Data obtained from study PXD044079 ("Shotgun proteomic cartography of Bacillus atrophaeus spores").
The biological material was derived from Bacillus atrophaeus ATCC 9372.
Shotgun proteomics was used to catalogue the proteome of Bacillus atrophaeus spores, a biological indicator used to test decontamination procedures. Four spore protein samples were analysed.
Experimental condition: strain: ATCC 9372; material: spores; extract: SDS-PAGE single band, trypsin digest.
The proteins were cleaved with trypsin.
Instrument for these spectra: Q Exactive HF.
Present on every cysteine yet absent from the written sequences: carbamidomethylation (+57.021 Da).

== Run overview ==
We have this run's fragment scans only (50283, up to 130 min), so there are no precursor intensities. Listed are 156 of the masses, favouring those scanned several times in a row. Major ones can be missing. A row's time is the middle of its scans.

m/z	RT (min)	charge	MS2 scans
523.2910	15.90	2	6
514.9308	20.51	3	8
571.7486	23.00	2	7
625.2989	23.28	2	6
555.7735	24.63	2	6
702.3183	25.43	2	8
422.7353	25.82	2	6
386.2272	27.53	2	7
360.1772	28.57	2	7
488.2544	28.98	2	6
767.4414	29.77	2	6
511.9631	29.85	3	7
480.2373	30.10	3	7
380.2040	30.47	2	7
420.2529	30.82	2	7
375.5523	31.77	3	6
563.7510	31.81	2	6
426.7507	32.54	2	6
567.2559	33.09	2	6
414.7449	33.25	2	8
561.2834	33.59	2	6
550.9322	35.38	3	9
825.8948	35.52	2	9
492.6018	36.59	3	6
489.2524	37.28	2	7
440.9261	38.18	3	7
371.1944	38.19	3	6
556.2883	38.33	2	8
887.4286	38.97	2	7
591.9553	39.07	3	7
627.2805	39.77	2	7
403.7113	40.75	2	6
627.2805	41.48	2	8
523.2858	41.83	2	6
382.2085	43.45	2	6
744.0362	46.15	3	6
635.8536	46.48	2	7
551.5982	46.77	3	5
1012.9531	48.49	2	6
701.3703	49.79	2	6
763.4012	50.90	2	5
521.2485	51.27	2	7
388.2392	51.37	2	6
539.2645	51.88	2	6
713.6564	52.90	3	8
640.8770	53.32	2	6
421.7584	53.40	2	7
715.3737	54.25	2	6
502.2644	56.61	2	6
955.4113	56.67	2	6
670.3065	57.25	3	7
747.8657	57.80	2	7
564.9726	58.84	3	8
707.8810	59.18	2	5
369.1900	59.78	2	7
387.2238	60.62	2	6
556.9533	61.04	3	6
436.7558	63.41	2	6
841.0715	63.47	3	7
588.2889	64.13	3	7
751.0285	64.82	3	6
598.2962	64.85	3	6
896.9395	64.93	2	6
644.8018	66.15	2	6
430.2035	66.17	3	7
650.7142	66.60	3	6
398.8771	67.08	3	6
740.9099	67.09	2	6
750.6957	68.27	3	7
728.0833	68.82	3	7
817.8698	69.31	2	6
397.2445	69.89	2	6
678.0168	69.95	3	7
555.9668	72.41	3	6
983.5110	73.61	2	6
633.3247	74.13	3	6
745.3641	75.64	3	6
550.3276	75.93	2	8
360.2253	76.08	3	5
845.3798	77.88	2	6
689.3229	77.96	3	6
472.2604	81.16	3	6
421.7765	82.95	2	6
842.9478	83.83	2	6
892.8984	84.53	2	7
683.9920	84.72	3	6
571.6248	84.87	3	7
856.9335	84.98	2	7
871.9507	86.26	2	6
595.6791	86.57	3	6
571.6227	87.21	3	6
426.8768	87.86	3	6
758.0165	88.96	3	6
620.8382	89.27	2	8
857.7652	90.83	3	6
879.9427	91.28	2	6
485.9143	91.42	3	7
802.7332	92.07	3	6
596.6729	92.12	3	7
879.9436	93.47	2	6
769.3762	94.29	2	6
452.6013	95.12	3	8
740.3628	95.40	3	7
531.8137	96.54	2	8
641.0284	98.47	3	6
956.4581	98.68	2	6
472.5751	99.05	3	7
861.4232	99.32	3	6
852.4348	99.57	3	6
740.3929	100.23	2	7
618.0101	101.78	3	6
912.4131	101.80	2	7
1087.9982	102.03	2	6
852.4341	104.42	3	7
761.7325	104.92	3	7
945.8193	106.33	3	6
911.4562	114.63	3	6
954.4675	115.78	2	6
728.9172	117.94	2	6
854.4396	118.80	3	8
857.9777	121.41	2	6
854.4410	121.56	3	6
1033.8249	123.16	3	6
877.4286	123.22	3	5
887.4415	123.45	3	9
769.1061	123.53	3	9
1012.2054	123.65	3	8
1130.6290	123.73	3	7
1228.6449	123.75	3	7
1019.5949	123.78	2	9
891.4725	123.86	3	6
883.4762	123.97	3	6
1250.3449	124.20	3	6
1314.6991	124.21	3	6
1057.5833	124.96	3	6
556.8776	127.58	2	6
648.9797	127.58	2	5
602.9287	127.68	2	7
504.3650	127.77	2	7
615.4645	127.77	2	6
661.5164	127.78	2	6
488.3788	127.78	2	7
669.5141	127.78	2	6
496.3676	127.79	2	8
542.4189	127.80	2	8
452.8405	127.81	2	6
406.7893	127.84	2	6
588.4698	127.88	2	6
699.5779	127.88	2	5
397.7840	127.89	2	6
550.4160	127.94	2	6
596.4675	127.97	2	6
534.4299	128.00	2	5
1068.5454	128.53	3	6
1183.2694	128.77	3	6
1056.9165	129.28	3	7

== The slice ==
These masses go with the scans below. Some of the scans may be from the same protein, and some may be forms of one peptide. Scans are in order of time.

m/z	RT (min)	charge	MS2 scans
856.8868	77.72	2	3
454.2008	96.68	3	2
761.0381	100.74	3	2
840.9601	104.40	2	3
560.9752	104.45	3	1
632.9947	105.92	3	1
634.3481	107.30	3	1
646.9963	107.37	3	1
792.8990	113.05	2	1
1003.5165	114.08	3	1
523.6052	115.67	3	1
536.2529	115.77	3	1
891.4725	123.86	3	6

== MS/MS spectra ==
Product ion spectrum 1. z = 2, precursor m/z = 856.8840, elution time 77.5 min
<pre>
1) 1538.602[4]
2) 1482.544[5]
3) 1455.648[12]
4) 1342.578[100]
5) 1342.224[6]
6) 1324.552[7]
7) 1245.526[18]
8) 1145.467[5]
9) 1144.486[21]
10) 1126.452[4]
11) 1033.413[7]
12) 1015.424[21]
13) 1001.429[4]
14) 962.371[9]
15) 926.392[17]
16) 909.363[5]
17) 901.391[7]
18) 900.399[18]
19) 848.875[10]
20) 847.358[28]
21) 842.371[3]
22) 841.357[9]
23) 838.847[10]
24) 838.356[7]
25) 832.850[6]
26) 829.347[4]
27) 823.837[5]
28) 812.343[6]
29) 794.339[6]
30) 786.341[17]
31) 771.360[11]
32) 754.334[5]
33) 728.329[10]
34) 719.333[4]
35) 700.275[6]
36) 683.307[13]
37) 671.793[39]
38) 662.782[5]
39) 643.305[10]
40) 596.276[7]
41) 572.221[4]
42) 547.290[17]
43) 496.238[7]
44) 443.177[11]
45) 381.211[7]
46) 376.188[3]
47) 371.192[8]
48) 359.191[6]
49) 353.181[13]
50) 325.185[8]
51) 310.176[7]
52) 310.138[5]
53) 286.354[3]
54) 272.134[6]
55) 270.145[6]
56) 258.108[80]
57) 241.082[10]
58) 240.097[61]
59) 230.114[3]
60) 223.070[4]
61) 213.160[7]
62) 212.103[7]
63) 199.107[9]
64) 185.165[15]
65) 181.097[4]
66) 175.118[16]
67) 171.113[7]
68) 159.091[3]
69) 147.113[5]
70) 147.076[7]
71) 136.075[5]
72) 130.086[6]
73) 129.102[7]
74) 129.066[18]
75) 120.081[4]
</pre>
Top candidate: EQLPTEDEQFDAYK
Estimated confidence: 99%
Source protein: Phosphoenolpyruvate-protein phosphotransferase (BATR1942_04720, A0ABM5LVL8)
Labelled peaks: imm F (120.081) | y1-H2O (129.102) | y1-NH3 (130.086) | imm Y (136.075) | y1 (147.113) | internal PT-CO (171.113) | internal PT-H2O (181.097) | internal PT (199.107) | a2 (230.114) | b2-H2O (240.097) | b2-NH3 (241.082) | b2 (258.108) | y2 (310.176) | b3-H2O (353.181) | b3 (371.192) | y3 (381.211) | internal PTED (443.177) | y4 (496.238) | internal PTEDE (572.221) | y5 (643.305) | y11-H2O(2+) (662.782) | y11(2+) (671.793) | internal PTEDEQ (700.275) | y12-H2O(2+) (719.333) | y12(2+) (728.329) | y6-NH3 (754.334) | y6 (771.360) | y7 (900.399) | y8 (1015.424) | y9-H2O (1126.452) | y9 (1144.486) | y10 (1245.526) | y11-H2O (1324.552) | y11 (1342.578) | y12 (1455.648)

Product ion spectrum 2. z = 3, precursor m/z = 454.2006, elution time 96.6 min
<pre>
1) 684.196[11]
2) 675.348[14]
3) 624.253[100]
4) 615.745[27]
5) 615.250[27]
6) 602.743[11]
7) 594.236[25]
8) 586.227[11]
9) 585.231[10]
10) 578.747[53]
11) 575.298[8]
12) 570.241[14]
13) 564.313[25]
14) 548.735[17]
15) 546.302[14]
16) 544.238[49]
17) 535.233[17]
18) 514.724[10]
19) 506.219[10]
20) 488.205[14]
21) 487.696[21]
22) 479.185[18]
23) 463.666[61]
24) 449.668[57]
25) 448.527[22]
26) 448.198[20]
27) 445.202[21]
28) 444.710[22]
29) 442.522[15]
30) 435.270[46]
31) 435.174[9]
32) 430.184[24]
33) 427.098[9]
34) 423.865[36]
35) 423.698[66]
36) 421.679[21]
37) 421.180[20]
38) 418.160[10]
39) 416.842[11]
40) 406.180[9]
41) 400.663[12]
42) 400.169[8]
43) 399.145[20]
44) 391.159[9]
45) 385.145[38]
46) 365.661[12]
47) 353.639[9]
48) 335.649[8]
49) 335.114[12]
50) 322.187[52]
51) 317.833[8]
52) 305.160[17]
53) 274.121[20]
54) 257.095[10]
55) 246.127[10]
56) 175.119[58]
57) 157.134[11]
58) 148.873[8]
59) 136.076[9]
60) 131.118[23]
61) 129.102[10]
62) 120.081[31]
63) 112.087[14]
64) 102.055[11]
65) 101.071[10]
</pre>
Top candidate: LCLDEQEIFR, carrying a calcium ion in place of two protons (+37.947 Da) at an undetermined site
Estimated confidence: 90%
Source protein: Phosphoenolpyruvate-protein phosphotransferase (BATR1942_04720, A0ABM5LVL8)
Labelled peaks: imm Q (101.071) | imm E (102.055) | imm R-NH3 (112.087) | imm F (120.081) | y1 (175.119) | a2 (246.127) | b2 (274.121) | y2-NH3 (305.160) | y2 (322.187) | y6-H2O(2+) (421.180) | y6-H2O(2+) M+1 (421.679) | y6(2+) (430.184) | y3 (435.270) | p-H2O(3+) (448.198) | p-NH3(3+) (448.527) | y7-NH3(2+) (479.185) | y7(2+) (487.696) | y8-H2O(2+) (535.233) | y8(2+) (544.238) | y4-H2O (546.302) | y4 (564.313) | y9-H2O(2+) (615.250) | y9-NH3(2+) (615.745) | y9(2+) (624.253) | y5-NH3 (675.348)

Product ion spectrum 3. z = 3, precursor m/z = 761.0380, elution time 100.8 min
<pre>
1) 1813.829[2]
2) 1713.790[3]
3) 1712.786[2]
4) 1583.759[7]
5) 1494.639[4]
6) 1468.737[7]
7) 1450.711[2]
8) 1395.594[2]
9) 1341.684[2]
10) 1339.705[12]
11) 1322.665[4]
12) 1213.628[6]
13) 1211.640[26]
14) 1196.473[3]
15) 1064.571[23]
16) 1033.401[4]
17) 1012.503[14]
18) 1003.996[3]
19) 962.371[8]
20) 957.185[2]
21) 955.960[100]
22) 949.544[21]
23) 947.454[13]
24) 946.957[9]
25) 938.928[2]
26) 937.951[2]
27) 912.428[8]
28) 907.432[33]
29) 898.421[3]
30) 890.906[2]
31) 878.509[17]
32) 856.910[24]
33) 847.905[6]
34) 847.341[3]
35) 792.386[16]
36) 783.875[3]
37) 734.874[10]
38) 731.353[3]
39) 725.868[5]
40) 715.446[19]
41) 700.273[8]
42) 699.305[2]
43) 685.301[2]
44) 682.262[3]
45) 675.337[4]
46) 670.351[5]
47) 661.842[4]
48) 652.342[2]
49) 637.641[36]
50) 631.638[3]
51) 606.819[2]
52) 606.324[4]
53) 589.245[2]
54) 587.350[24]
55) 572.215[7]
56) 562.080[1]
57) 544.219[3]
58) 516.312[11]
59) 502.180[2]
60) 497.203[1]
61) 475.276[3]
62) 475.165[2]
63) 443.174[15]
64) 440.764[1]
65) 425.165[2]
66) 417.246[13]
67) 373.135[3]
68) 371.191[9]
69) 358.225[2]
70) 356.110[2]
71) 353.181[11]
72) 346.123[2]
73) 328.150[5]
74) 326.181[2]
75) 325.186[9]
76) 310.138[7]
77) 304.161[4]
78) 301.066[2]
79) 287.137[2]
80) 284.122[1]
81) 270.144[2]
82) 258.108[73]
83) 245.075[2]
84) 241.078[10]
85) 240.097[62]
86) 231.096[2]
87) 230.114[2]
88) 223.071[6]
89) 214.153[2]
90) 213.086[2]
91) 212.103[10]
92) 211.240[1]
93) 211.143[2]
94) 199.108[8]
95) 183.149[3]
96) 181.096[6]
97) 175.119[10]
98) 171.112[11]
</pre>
Compared with scan 1, this peptide measures about 568.34 Da heavier. Shared peaks include that scan's b2 and b3. Shifted by that mass: that scan's y1 to 715.446 (y6 here), y2 to 878.509 (y7 here), y3 to 949.544 (y8 here), y4 to 1064.571 (y9 here), y5 to 1211.640 (y10 here).
Top candidate: EQLPTEDEQFDAYKAVLER
Estimated confidence: 99%
Source protein: Phosphoenolpyruvate-protein phosphotransferase (BATR1942_04720, A0ABM5LVL8)
Labelled peaks: internal AV (171.112) | y1 (175.119) | internal PT-H2O (181.096) | internal LP-CO (183.149) | internal PT (199.108) | internal LP (211.143) | internal TE-H2O (213.086) | a2 (230.114) | internal TE (231.096) | b2-H2O (240.097) | b2-NH3 (241.078) | internal ED (245.075) | b2 (258.108) | y2-NH3 (287.137) | y2 (304.161) | internal PTE-H2O (310.138) | internal PTE (328.150) | internal TED (346.123) | b3-H2O (353.181) | y6(2+) (358.225) | b3 (371.191) | internal DEQ (373.135) | y3 (417.246) | internal PTED (443.174) | internal TEDE (475.165) | y8(2+) (475.276) | internal FDAY (497.203) | internal EDEQ (502.180) | y4 (516.312) | internal PTEDE (572.215) | y5 (587.350) | y10(2+) (606.324) | y16(3+) (637.641) | y11-NH3(2+) (661.842) | y11(2+) (670.351) | y17(3+) (675.337) | internal PTEDEQ (700.273) | y6 (715.446) | y12-H2O(2+) (725.868) | y12(2+) (734.874) | y13-NH3(2+) (783.875) | y13(2+) (792.386) | y14-H2O(2+) (847.905) | y14(2+) (856.910) | y7 (878.509) | y15-H2O(2+) (898.421) | y15(2+) (907.432) | y16-H2O(2+) (946.957) | y16-NH3(2+) (947.454) | y8 (949.544) | y16(2+) (955.960) | y17-NH3(2+) (1003.996) | y17(2+) (1012.503) | y9 (1064.571) | y10 (1211.640) | y11-NH3 (1322.665) | y11 (1339.705) | y12 (1468.737) | y13 (1583.759)

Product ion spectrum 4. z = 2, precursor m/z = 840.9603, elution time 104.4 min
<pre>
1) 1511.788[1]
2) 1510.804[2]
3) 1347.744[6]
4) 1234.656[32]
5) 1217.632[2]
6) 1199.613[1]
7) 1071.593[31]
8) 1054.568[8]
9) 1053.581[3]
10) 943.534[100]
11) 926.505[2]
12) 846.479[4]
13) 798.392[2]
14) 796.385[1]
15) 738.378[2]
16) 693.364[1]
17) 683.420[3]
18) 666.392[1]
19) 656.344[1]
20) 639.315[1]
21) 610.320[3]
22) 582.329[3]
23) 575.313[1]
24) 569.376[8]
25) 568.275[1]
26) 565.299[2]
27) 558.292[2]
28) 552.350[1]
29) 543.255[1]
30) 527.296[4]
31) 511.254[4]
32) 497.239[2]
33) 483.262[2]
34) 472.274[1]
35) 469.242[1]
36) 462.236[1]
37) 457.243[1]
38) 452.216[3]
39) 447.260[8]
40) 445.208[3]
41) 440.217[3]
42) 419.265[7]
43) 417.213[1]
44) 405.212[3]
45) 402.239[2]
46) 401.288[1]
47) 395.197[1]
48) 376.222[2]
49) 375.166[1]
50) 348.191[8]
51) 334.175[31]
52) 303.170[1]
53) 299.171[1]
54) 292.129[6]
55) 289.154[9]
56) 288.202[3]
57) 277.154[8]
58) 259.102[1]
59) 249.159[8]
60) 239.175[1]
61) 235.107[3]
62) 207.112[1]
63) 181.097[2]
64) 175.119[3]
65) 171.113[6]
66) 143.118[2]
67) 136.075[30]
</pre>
Top candidate: VAYLYQPYNPAILR
Estimated confidence: 99%
Source protein: Phosphoenolpyruvate-protein phosphotransferase (BATR1942_04720, A0ABM5LVL8)
Labelled peaks: imm Y (136.075) | a2 (143.118) | b2 (171.113) | y1 (175.119) | internal AY-CO (207.112) | internal AY (235.107) | internal YL-CO (249.159) | internal YL (277.154) | y2 (288.202) | internal YQ (292.129) | b3 (334.175) | internal AYL (348.191) | internal PYN (375.166) | y3 (401.288) | internal LYQ (405.212) | a4 (419.265) | internal YLY (440.217) | b4 (447.260) | y8(2+) (472.274) | internal AYLY (511.254) | internal PYNPA (543.255) | y5-NH3 (552.350) | internal YLYQ (568.275) | y5 (569.376) | a5 (582.329) | b5 (610.320) | internal PYNPAI (656.344) | y6-NH3 (666.392) | y6 (683.420) | b6 (738.378) | y7 (846.479) | y8-NH3 (926.505) | y8 (943.534) | y9-NH3 (1054.568) | y9 (1071.593) | y10-NH3 (1217.632) | y10 (1234.656) | y11 (1347.744) | y12 (1510.804)

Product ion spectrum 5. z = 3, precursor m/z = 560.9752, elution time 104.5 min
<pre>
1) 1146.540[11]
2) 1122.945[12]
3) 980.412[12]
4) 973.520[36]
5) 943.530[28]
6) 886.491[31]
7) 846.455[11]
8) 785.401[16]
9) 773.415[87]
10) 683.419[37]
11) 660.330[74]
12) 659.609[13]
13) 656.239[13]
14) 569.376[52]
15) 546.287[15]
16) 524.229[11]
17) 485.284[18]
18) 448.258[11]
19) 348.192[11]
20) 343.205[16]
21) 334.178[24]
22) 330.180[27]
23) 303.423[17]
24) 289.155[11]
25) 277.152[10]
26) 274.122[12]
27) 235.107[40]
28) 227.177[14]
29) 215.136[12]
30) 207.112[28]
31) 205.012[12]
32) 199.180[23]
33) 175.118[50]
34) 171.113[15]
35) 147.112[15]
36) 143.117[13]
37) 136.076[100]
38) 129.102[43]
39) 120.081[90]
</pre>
The same neutral mass as scan 4, in a different charge state and at about the same time. Shared peaks include that scan's b2, b3, y1, y5, y6 and y8.
Top candidate: VAYLYQPYNPAILR
Estimated confidence: 90%
Source protein: Phosphoenolpyruvate-protein phosphotransferase (BATR1942_04720, A0ABM5LVL8)
Labelled peaks: imm Y (136.076) | a2 (143.117) | b2 (171.113) | y1 (175.118) | b3 (334.178) | y5 (569.376) | y6 (683.419) | y8 (943.530)
Likely interfering peptide: FSILNELER (2+, m/z 560.80): b2 (235.107) | b3 (348.192) | y4 (546.287) | y5 (660.330) | y6 (773.415)

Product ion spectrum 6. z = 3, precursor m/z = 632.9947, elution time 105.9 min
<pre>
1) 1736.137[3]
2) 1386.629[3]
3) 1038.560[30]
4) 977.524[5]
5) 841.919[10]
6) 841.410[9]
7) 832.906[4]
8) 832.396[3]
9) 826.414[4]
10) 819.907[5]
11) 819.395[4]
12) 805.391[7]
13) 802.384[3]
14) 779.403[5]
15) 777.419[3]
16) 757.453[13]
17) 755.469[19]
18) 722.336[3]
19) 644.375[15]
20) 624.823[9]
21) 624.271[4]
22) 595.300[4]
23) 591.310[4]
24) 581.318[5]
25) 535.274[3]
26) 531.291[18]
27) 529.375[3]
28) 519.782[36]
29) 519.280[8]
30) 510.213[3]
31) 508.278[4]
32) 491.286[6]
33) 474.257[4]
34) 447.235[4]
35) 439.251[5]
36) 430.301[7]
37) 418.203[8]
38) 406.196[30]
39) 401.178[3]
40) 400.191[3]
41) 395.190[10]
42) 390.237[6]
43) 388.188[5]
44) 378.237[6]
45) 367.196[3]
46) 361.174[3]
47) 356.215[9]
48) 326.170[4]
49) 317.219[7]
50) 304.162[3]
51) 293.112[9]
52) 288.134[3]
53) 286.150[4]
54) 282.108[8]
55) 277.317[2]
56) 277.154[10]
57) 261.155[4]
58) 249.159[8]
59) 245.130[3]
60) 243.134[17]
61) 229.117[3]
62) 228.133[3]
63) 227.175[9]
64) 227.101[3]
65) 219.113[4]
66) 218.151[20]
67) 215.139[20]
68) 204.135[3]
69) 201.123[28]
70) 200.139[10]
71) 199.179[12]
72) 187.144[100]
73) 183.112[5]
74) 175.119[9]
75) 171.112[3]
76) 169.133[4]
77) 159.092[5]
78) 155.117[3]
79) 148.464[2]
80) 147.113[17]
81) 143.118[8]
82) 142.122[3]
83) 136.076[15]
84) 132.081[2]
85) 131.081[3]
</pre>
Top candidate: IMFPMIATVNEFREAK
Estimated confidence: 90%
Source protein: Phosphoenolpyruvate-protein phosphotransferase (BATR1942_04720, A0ABM5LVL8)
Labelled peaks: y1 (147.113) | y2-H2O (200.139) | y2-NH3 (201.123) | y2 (218.151) | b2 (245.130) | y7(2+) (447.235) | y15(3+) (595.300) | y6 (779.403)

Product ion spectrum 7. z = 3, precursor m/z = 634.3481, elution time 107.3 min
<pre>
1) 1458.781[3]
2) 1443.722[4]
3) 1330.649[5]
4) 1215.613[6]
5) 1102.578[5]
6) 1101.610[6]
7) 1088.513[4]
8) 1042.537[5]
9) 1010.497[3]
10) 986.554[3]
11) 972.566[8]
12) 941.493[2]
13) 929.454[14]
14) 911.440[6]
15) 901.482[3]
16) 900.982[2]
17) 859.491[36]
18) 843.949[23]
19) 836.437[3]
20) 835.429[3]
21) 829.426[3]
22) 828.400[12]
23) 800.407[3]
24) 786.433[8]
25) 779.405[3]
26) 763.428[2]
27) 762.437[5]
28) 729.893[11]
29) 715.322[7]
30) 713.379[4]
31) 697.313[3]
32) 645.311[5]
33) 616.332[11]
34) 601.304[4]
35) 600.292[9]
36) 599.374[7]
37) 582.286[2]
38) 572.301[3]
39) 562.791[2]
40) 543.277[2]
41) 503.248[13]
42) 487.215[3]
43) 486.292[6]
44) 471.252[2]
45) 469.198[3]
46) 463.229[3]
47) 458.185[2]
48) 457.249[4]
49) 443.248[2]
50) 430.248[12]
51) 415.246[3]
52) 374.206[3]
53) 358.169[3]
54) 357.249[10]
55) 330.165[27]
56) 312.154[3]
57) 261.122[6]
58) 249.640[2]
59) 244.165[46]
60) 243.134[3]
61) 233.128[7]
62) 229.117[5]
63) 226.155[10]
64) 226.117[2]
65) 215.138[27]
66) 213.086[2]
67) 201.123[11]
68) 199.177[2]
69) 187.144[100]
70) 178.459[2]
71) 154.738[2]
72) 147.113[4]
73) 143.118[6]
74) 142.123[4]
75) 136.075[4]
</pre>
Top candidate: TLDIGGDKELPYLELPK
Estimated confidence: 99%
Source protein: Phosphoenolpyruvate-protein phosphotransferase (BATR1942_04720, A0ABM5LVL8)
Labelled peaks: imm Y (136.075) | y1 (147.113) | a2 (187.144) | internal LD-CO (201.123) | b2 (215.138) | y2-H2O (226.155) | internal LD (229.117) | internal PY-CO (233.128) | internal EL (243.134) | y2 (244.165) | internal PY (261.122) | b3-H2O (312.154) | b3 (330.165) | y3 (357.249) | internal GGDK (358.169) | internal LPY (374.206) | y7(2+) (430.248) | b4 (443.248) | y4 (486.292) | internal ELPY (503.248) | y5 (599.374) | internal PYLEL (616.332) | internal PYLELP (713.379) | y13(2+) (729.893) | y6 (762.437) | y14(2+) (786.433) | b8 (800.407) | b15(2+) (829.426) | y15-NH3(2+) (835.429) | y15(2+) (843.949) | y7 (859.491) | b9-H2O (911.440) | b9 (929.454) | y8 (972.566) | b10 (1042.537) | y9 (1101.610) | y13 (1458.781)

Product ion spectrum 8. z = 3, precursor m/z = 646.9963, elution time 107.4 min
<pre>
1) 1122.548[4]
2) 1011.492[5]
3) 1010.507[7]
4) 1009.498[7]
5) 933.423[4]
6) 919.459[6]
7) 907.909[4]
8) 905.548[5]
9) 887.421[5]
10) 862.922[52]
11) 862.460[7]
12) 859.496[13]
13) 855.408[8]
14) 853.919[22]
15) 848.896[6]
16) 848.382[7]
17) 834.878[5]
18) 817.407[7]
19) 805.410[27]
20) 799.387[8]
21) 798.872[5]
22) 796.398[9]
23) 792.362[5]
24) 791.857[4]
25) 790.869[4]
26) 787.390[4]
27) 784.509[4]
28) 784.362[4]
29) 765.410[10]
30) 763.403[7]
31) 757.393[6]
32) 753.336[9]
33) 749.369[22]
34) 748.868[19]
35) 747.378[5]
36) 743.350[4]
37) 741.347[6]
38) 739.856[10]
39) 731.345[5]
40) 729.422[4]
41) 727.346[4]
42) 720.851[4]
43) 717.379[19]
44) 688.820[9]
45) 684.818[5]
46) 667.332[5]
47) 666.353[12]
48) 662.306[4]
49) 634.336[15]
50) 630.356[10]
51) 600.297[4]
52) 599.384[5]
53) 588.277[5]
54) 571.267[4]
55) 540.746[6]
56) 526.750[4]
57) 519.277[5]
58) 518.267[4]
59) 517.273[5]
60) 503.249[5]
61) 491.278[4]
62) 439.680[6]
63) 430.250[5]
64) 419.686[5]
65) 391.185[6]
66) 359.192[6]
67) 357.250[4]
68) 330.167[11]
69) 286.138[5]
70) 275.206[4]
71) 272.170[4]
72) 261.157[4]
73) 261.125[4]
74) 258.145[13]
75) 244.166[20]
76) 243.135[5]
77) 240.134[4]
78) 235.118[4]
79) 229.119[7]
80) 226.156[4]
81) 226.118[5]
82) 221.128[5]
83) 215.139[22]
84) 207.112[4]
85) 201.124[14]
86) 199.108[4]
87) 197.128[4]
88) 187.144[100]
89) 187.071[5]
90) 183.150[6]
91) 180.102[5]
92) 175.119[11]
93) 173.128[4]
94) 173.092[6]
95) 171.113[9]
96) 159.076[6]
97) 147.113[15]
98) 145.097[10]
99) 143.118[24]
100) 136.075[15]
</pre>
Against scan 7, the neutral mass is about 37.94 Da heavier. Shared peaks include that scan's b2, b3, y1, y2, y3, y5, y7 and y7(2+). Shifted by that mass, divided by the ion's charge: scan 7's y13(2+) to 748.868, y14(2+) to 805.410, y15(2+) to 862.922.
Top candidate: TLDIGGDKELPYLELPK + a calcium ion in place of two protons (+37.947 Da) (site open)
Estimated confidence: 90%
Source protein: Phosphoenolpyruvate-protein phosphotransferase (BATR1942_04720, A0ABM5LVL8)
Labelled peaks: imm Y (136.075) | internal IG-CO (143.118) | y1 (147.113) | internal IG (171.113) | a2 (187.144) | b2-H2O (197.128) | internal LD-CO (201.124) | b2 (215.139) | y2-H2O (226.156) | internal LD (229.119) | internal KE-H2O (240.134) | internal EL (243.135) | y2 (244.166) | internal KE (258.145) | internal PY (261.125) | internal DIG (286.138) | b3 (330.167) | y3 (357.250) | b8(2+) (419.686) | y7(2+) (430.250) | internal ELPY (503.249) | b10(2+) (540.746) | y5 (599.384) | b13(2+) (727.346) | y13-H2O(2+) (739.856) | y13(2+) (748.868) | y13(2+) M+1 (749.369) | b14(2+) (791.857) | b14(2+) M+1 (792.362) | y14-H2O(2+) (796.398) | y14(2+) (805.410) | y15-H2O(2+) (853.919) | y7 (859.496) | y15(2+) (862.922) | y16(2+) (919.459)

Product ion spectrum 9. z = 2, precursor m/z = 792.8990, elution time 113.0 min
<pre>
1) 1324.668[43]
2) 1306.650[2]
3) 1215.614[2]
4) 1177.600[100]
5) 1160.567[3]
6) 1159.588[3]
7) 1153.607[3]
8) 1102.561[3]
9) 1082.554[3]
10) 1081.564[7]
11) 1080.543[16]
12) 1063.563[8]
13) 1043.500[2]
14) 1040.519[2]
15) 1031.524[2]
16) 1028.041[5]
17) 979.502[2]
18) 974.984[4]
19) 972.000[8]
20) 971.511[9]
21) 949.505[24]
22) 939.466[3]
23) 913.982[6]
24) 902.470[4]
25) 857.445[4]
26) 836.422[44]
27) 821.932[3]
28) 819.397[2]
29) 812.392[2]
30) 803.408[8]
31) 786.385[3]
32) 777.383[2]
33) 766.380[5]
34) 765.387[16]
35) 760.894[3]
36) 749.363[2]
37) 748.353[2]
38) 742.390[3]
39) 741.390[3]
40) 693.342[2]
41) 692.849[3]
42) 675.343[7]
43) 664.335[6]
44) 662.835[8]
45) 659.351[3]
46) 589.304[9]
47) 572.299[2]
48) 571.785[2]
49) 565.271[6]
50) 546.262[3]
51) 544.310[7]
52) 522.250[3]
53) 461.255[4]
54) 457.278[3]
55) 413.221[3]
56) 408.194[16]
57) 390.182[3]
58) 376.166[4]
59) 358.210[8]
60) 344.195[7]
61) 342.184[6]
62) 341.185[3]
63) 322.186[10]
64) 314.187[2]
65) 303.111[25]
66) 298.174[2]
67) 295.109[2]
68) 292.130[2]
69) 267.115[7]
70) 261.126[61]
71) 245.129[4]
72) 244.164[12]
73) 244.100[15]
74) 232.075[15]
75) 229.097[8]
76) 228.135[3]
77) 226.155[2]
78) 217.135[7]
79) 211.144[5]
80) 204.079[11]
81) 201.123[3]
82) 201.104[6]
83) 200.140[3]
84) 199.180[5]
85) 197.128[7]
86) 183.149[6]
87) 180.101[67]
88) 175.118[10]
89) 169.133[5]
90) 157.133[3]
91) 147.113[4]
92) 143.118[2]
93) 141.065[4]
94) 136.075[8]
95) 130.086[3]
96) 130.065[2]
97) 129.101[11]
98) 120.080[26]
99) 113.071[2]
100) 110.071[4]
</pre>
Top candidate: IM(ox)FPMIATVNEFR
Estimated confidence: 99%
Source protein: Phosphoenolpyruvate-protein phosphotransferase (BATR1942_04720, A0ABM5LVL8)
Labelled peaks: imm F (120.080) | y1 (175.118) | b2-CH4SO (197.128) | internal TV (201.123) | internal FP (245.129) | b2 (261.126) | internal M(ox)F-CO (267.115) | internal M(ox)F (295.109) | y2 (322.186) | internal PMI (342.184) | b3-CH4SO (344.195) | internal FPM (376.166) | b3-H2O (390.182) | b3 (408.194) | internal PMIA (413.221) | y4 (565.271) | y10(2+) (589.304) | y11(2+) (662.835) | y5 (664.335) | y6-NH3 (748.353) | b6 (749.363) | p-CH4SO(2+) (760.894) | y6 (765.387) | y7-NH3 (819.397) | y7 (836.422) | y8 (949.505) | y9 (1080.543) | y10-H2O (1159.588) | y10-NH3 (1160.567) | y10 (1177.600) | y11-H2O (1306.650) | y11 (1324.668)

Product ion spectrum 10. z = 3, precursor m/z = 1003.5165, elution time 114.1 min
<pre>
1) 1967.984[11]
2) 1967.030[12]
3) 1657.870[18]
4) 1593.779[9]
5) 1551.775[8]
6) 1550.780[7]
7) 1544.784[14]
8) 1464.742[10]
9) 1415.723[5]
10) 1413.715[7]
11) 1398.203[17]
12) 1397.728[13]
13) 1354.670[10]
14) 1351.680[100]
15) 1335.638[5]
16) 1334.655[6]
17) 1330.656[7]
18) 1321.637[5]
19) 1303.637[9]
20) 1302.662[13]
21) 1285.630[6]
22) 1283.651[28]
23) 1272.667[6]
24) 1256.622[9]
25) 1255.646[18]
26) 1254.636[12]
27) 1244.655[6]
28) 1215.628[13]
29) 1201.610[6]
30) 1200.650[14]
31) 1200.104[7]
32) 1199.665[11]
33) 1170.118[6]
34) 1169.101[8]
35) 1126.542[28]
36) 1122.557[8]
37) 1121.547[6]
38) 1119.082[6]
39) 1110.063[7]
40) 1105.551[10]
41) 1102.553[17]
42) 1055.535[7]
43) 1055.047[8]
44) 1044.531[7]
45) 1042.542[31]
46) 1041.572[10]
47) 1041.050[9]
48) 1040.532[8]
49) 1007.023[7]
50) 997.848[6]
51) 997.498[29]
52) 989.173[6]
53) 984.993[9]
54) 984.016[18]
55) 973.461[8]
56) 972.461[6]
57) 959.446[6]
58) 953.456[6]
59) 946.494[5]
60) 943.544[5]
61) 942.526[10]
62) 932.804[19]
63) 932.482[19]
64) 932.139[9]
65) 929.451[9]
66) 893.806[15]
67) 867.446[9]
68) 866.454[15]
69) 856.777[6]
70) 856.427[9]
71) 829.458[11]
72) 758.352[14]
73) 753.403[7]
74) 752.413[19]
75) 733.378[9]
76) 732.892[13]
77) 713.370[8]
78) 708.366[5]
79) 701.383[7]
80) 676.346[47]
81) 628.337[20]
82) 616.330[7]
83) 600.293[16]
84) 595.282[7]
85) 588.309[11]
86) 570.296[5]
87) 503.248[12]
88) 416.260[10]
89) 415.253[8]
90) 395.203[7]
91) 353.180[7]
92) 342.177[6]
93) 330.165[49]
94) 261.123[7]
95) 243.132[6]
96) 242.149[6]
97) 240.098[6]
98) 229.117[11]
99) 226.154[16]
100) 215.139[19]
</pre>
Against scan 7, this peptide measures about 1107.51 Da heavier. The peaks in common include that scan's b2, b3, b9 and b10. Shifted by that mass: scan 7's y1 to 1254.636 (y10 here), y2 to 1351.680 (y11 here), y3 to 1464.742 (y12 here), y4 to 1593.779 (y13 here), y7 to 1967.030 (y16 here).
Top candidate: TLDIGGDKELPYLELPKEMNPFLGYR
Estimated confidence: 99%
Source protein: Phosphoenolpyruvate-protein phosphotransferase (BATR1942_04720, A0ABM5LVL8)
Labelled peaks: b2 (215.139) | internal PK (226.154) | internal LD (229.117) | internal EL (243.132) | internal PY (261.123) | b3 (330.165) | y3 (395.203) | internal ELPY (503.248) | b11(2+) (570.296) | internal PYLEL (616.330) | y11(2+) (676.346) | b13(2+) (708.366) | y12(2+) (732.892) | y6 (752.413) | y7 (866.454) | y23(3+) (893.806) | b9 (929.451) | y24(3+) (932.139) | y24(3+) M+1 (932.482) | y16(2+) (984.016) | y8 (997.498) | p-NH3(3+) (997.848) | y17(2+) (1040.532) | b10 (1042.542) | b11-NH3 (1122.557) | y9 (1126.542) | y19(2+) (1169.101) | y10 (1254.636) | y10 M+1 (1255.646) | y22(2+) (1283.651) | b12-NH3 (1285.630) | b12 (1302.662) | y11-NH3 (1334.655) | y11 (1351.680) | y24(2+) (1397.728) | b13 (1415.723) | y12 (1464.742) | b14 (1544.784) | y13 (1593.779) | b15 (1657.870) | y16 (1967.030)

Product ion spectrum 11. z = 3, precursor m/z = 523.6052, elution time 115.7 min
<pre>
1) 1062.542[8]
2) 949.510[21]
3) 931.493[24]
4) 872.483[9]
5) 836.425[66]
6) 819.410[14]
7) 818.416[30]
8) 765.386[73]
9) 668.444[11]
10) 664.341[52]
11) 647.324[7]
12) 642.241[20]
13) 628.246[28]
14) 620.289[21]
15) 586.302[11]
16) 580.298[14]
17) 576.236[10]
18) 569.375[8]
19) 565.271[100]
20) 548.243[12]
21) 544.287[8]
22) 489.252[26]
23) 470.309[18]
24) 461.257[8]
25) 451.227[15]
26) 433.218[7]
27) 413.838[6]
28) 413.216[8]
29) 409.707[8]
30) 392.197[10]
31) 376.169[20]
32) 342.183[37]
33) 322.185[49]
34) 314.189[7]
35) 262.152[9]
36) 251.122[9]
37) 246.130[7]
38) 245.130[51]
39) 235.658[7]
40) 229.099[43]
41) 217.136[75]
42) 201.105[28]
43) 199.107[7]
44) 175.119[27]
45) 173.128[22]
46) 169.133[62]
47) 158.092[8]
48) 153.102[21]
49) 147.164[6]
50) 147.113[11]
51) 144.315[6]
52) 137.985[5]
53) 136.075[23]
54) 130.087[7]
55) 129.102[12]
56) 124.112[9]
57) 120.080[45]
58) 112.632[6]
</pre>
Against scan 9, the neutral mass is about 15.99 Da lighter. Recurring here: scan 9's y1, y2, y4, y5, y6, y7 and y8. Moved by the same mass: that scan's b2 to 245.130, b3 to 392.197.
Top candidate: IMFPMIATVNEFR
Estimated confidence: 99%
Source protein: Phosphoenolpyruvate-protein phosphotransferase (BATR1942_04720, A0ABM5LVL8)
Labelled peaks: imm F (120.080) | y1-NH3 (158.092) | y1 (175.119) | internal PM-CO (201.105) | a2 (217.136) | internal PM (229.099) | b2 (245.130) | y2 (322.185) | internal PMI (342.183) | internal MFP (376.169) | b3 (392.197) | y7-H2O(2+) (409.707) | y3-H2O (433.218) | y3 (451.227) | a4 (461.257) | b4 (489.252) | y4-NH3 (548.243) | y4 (565.271) | y10-H2O(2+) (580.298) | b5 (620.289) | y5-NH3 (647.324) | y5 (664.341) | y6 (765.386) | y7-H2O (818.416) | y7-NH3 (819.410) | y7 (836.425) | y8-H2O (931.493) | y8 (949.510) | y9-H2O (1062.542)

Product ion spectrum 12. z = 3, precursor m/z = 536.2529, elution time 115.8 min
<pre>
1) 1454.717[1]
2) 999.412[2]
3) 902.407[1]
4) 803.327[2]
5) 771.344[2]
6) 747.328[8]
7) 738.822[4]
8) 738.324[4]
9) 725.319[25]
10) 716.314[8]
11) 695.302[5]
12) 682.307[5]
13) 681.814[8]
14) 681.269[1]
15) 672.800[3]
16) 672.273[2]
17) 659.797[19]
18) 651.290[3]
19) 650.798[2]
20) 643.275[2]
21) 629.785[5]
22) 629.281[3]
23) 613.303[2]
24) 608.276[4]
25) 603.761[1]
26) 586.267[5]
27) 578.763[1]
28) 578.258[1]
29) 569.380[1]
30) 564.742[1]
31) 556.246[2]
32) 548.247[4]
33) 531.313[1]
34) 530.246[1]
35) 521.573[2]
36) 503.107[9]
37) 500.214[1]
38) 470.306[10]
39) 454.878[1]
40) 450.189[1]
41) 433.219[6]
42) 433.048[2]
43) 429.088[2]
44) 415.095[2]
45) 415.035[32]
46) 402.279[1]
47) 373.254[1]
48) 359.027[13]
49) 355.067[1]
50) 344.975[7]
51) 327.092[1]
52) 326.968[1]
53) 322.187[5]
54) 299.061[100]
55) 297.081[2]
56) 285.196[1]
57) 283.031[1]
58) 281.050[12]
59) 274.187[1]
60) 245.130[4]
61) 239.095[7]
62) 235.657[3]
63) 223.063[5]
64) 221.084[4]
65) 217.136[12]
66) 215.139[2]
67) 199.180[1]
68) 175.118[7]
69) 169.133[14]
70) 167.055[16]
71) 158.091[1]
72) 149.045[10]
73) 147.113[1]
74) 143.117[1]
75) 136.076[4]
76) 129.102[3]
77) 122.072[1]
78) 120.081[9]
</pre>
Compared with scan 11, the neutral mass is about 37.94 Da heavier. The peaks in common include scan 11's b2, y1 and y2. Shifted by that mass: that scan's y6 to 803.327.
Top candidate: IMFPMIATVNEFR + a calcium ion in place of two protons (+37.947 Da) (site open)
Estimated confidence: 65%
Source protein: Phosphoenolpyruvate-protein phosphotransferase (BATR1942_04720, A0ABM5LVL8), if the peptide is right
Labelled peaks: imm F (120.081) | y1-NH3 (158.091) | y1 (175.118) | a2 (217.136) | b2 (245.130) | y2 (322.187) | y11(3+) (454.878) | p-H2O(3+) (530.246) | y10(2+) (608.276) | y11-H2O(2+) (672.800) | y11(2+) (681.814) | y12-H2O(2+) (738.324) | y12-NH3(2+) (738.822) | y12(2+) (747.328) | y6 (803.327)

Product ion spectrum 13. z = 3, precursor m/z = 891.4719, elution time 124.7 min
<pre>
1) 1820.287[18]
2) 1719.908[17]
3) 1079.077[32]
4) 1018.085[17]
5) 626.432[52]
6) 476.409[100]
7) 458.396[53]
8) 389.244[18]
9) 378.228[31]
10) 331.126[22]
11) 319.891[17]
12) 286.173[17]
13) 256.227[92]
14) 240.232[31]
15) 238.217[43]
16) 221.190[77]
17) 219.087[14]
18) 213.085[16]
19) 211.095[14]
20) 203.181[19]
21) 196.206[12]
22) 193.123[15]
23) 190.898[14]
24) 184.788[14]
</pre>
Top candidate: unassigned

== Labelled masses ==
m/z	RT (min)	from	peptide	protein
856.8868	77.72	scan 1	EQLPTEDEQFDAYK	Phosphoenolpyruvate-protein phosphotransferase (A0ABM5LVL8)
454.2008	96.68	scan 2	LCLDEQEIFR with a calcium ion in place of two protons (+37.947 Da) (unlocalised)	Phosphoenolpyruvate-protein phosphotransferase (A0ABM5LVL8)
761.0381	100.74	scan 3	EQLPTEDEQFDAYKAVLER	Phosphoenolpyruvate-protein phosphotransferase (A0ABM5LVL8)
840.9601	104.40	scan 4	VAYLYQPYNPAILR	Phosphoenolpyruvate-protein phosphotransferase (A0ABM5LVL8)
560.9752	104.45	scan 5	VAYLYQPYNPAILR	Phosphoenolpyruvate-protein phosphotransferase (A0ABM5LVL8)
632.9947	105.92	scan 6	IMFPMIATVNEFREAK	Phosphoenolpyruvate-protein phosphotransferase (A0ABM5LVL8)
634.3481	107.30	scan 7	TLDIGGDKELPYLELPK	Phosphoenolpyruvate-protein phosphotransferase (A0ABM5LVL8)
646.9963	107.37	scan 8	TLDIGGDKELPYLELPK, carrying a calcium ion in place of two protons (+37.947 Da) at an undetermined site	Phosphoenolpyruvate-protein phosphotransferase (A0ABM5LVL8)
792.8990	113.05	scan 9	IM(ox)FPMIATVNEFR	Phosphoenolpyruvate-protein phosphotransferase (A0ABM5LVL8)
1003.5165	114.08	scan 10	TLDIGGDKELPYLELPKEMNPFLGYR	Phosphoenolpyruvate-protein phosphotransferase (A0ABM5LVL8)
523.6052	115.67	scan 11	IMFPMIATVNEFR	Phosphoenolpyruvate-protein phosphotransferase (A0ABM5LVL8)
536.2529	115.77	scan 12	IMFPMIATVNEFR plus a calcium ion in place of two protons (+37.947 Da), site not determined (uncertain)	Phosphoenolpyruvate-protein phosphotransferase (A0ABM5LVL8), if the peptide is right
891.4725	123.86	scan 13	unknown	-

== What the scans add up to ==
- Scans 1, 2, 3, 4, 5, 6, 7, 8, 9, 10 and 11: 8 peptides of Phosphoenolpyruvate-protein phosphotransferase (BATR1942_04720, A0ABM5LVL8). These scans cover residues 305-323, 333-358, 362-371, 388-403 and 470-483 of its 571 residues. Scan 12 may belong here too.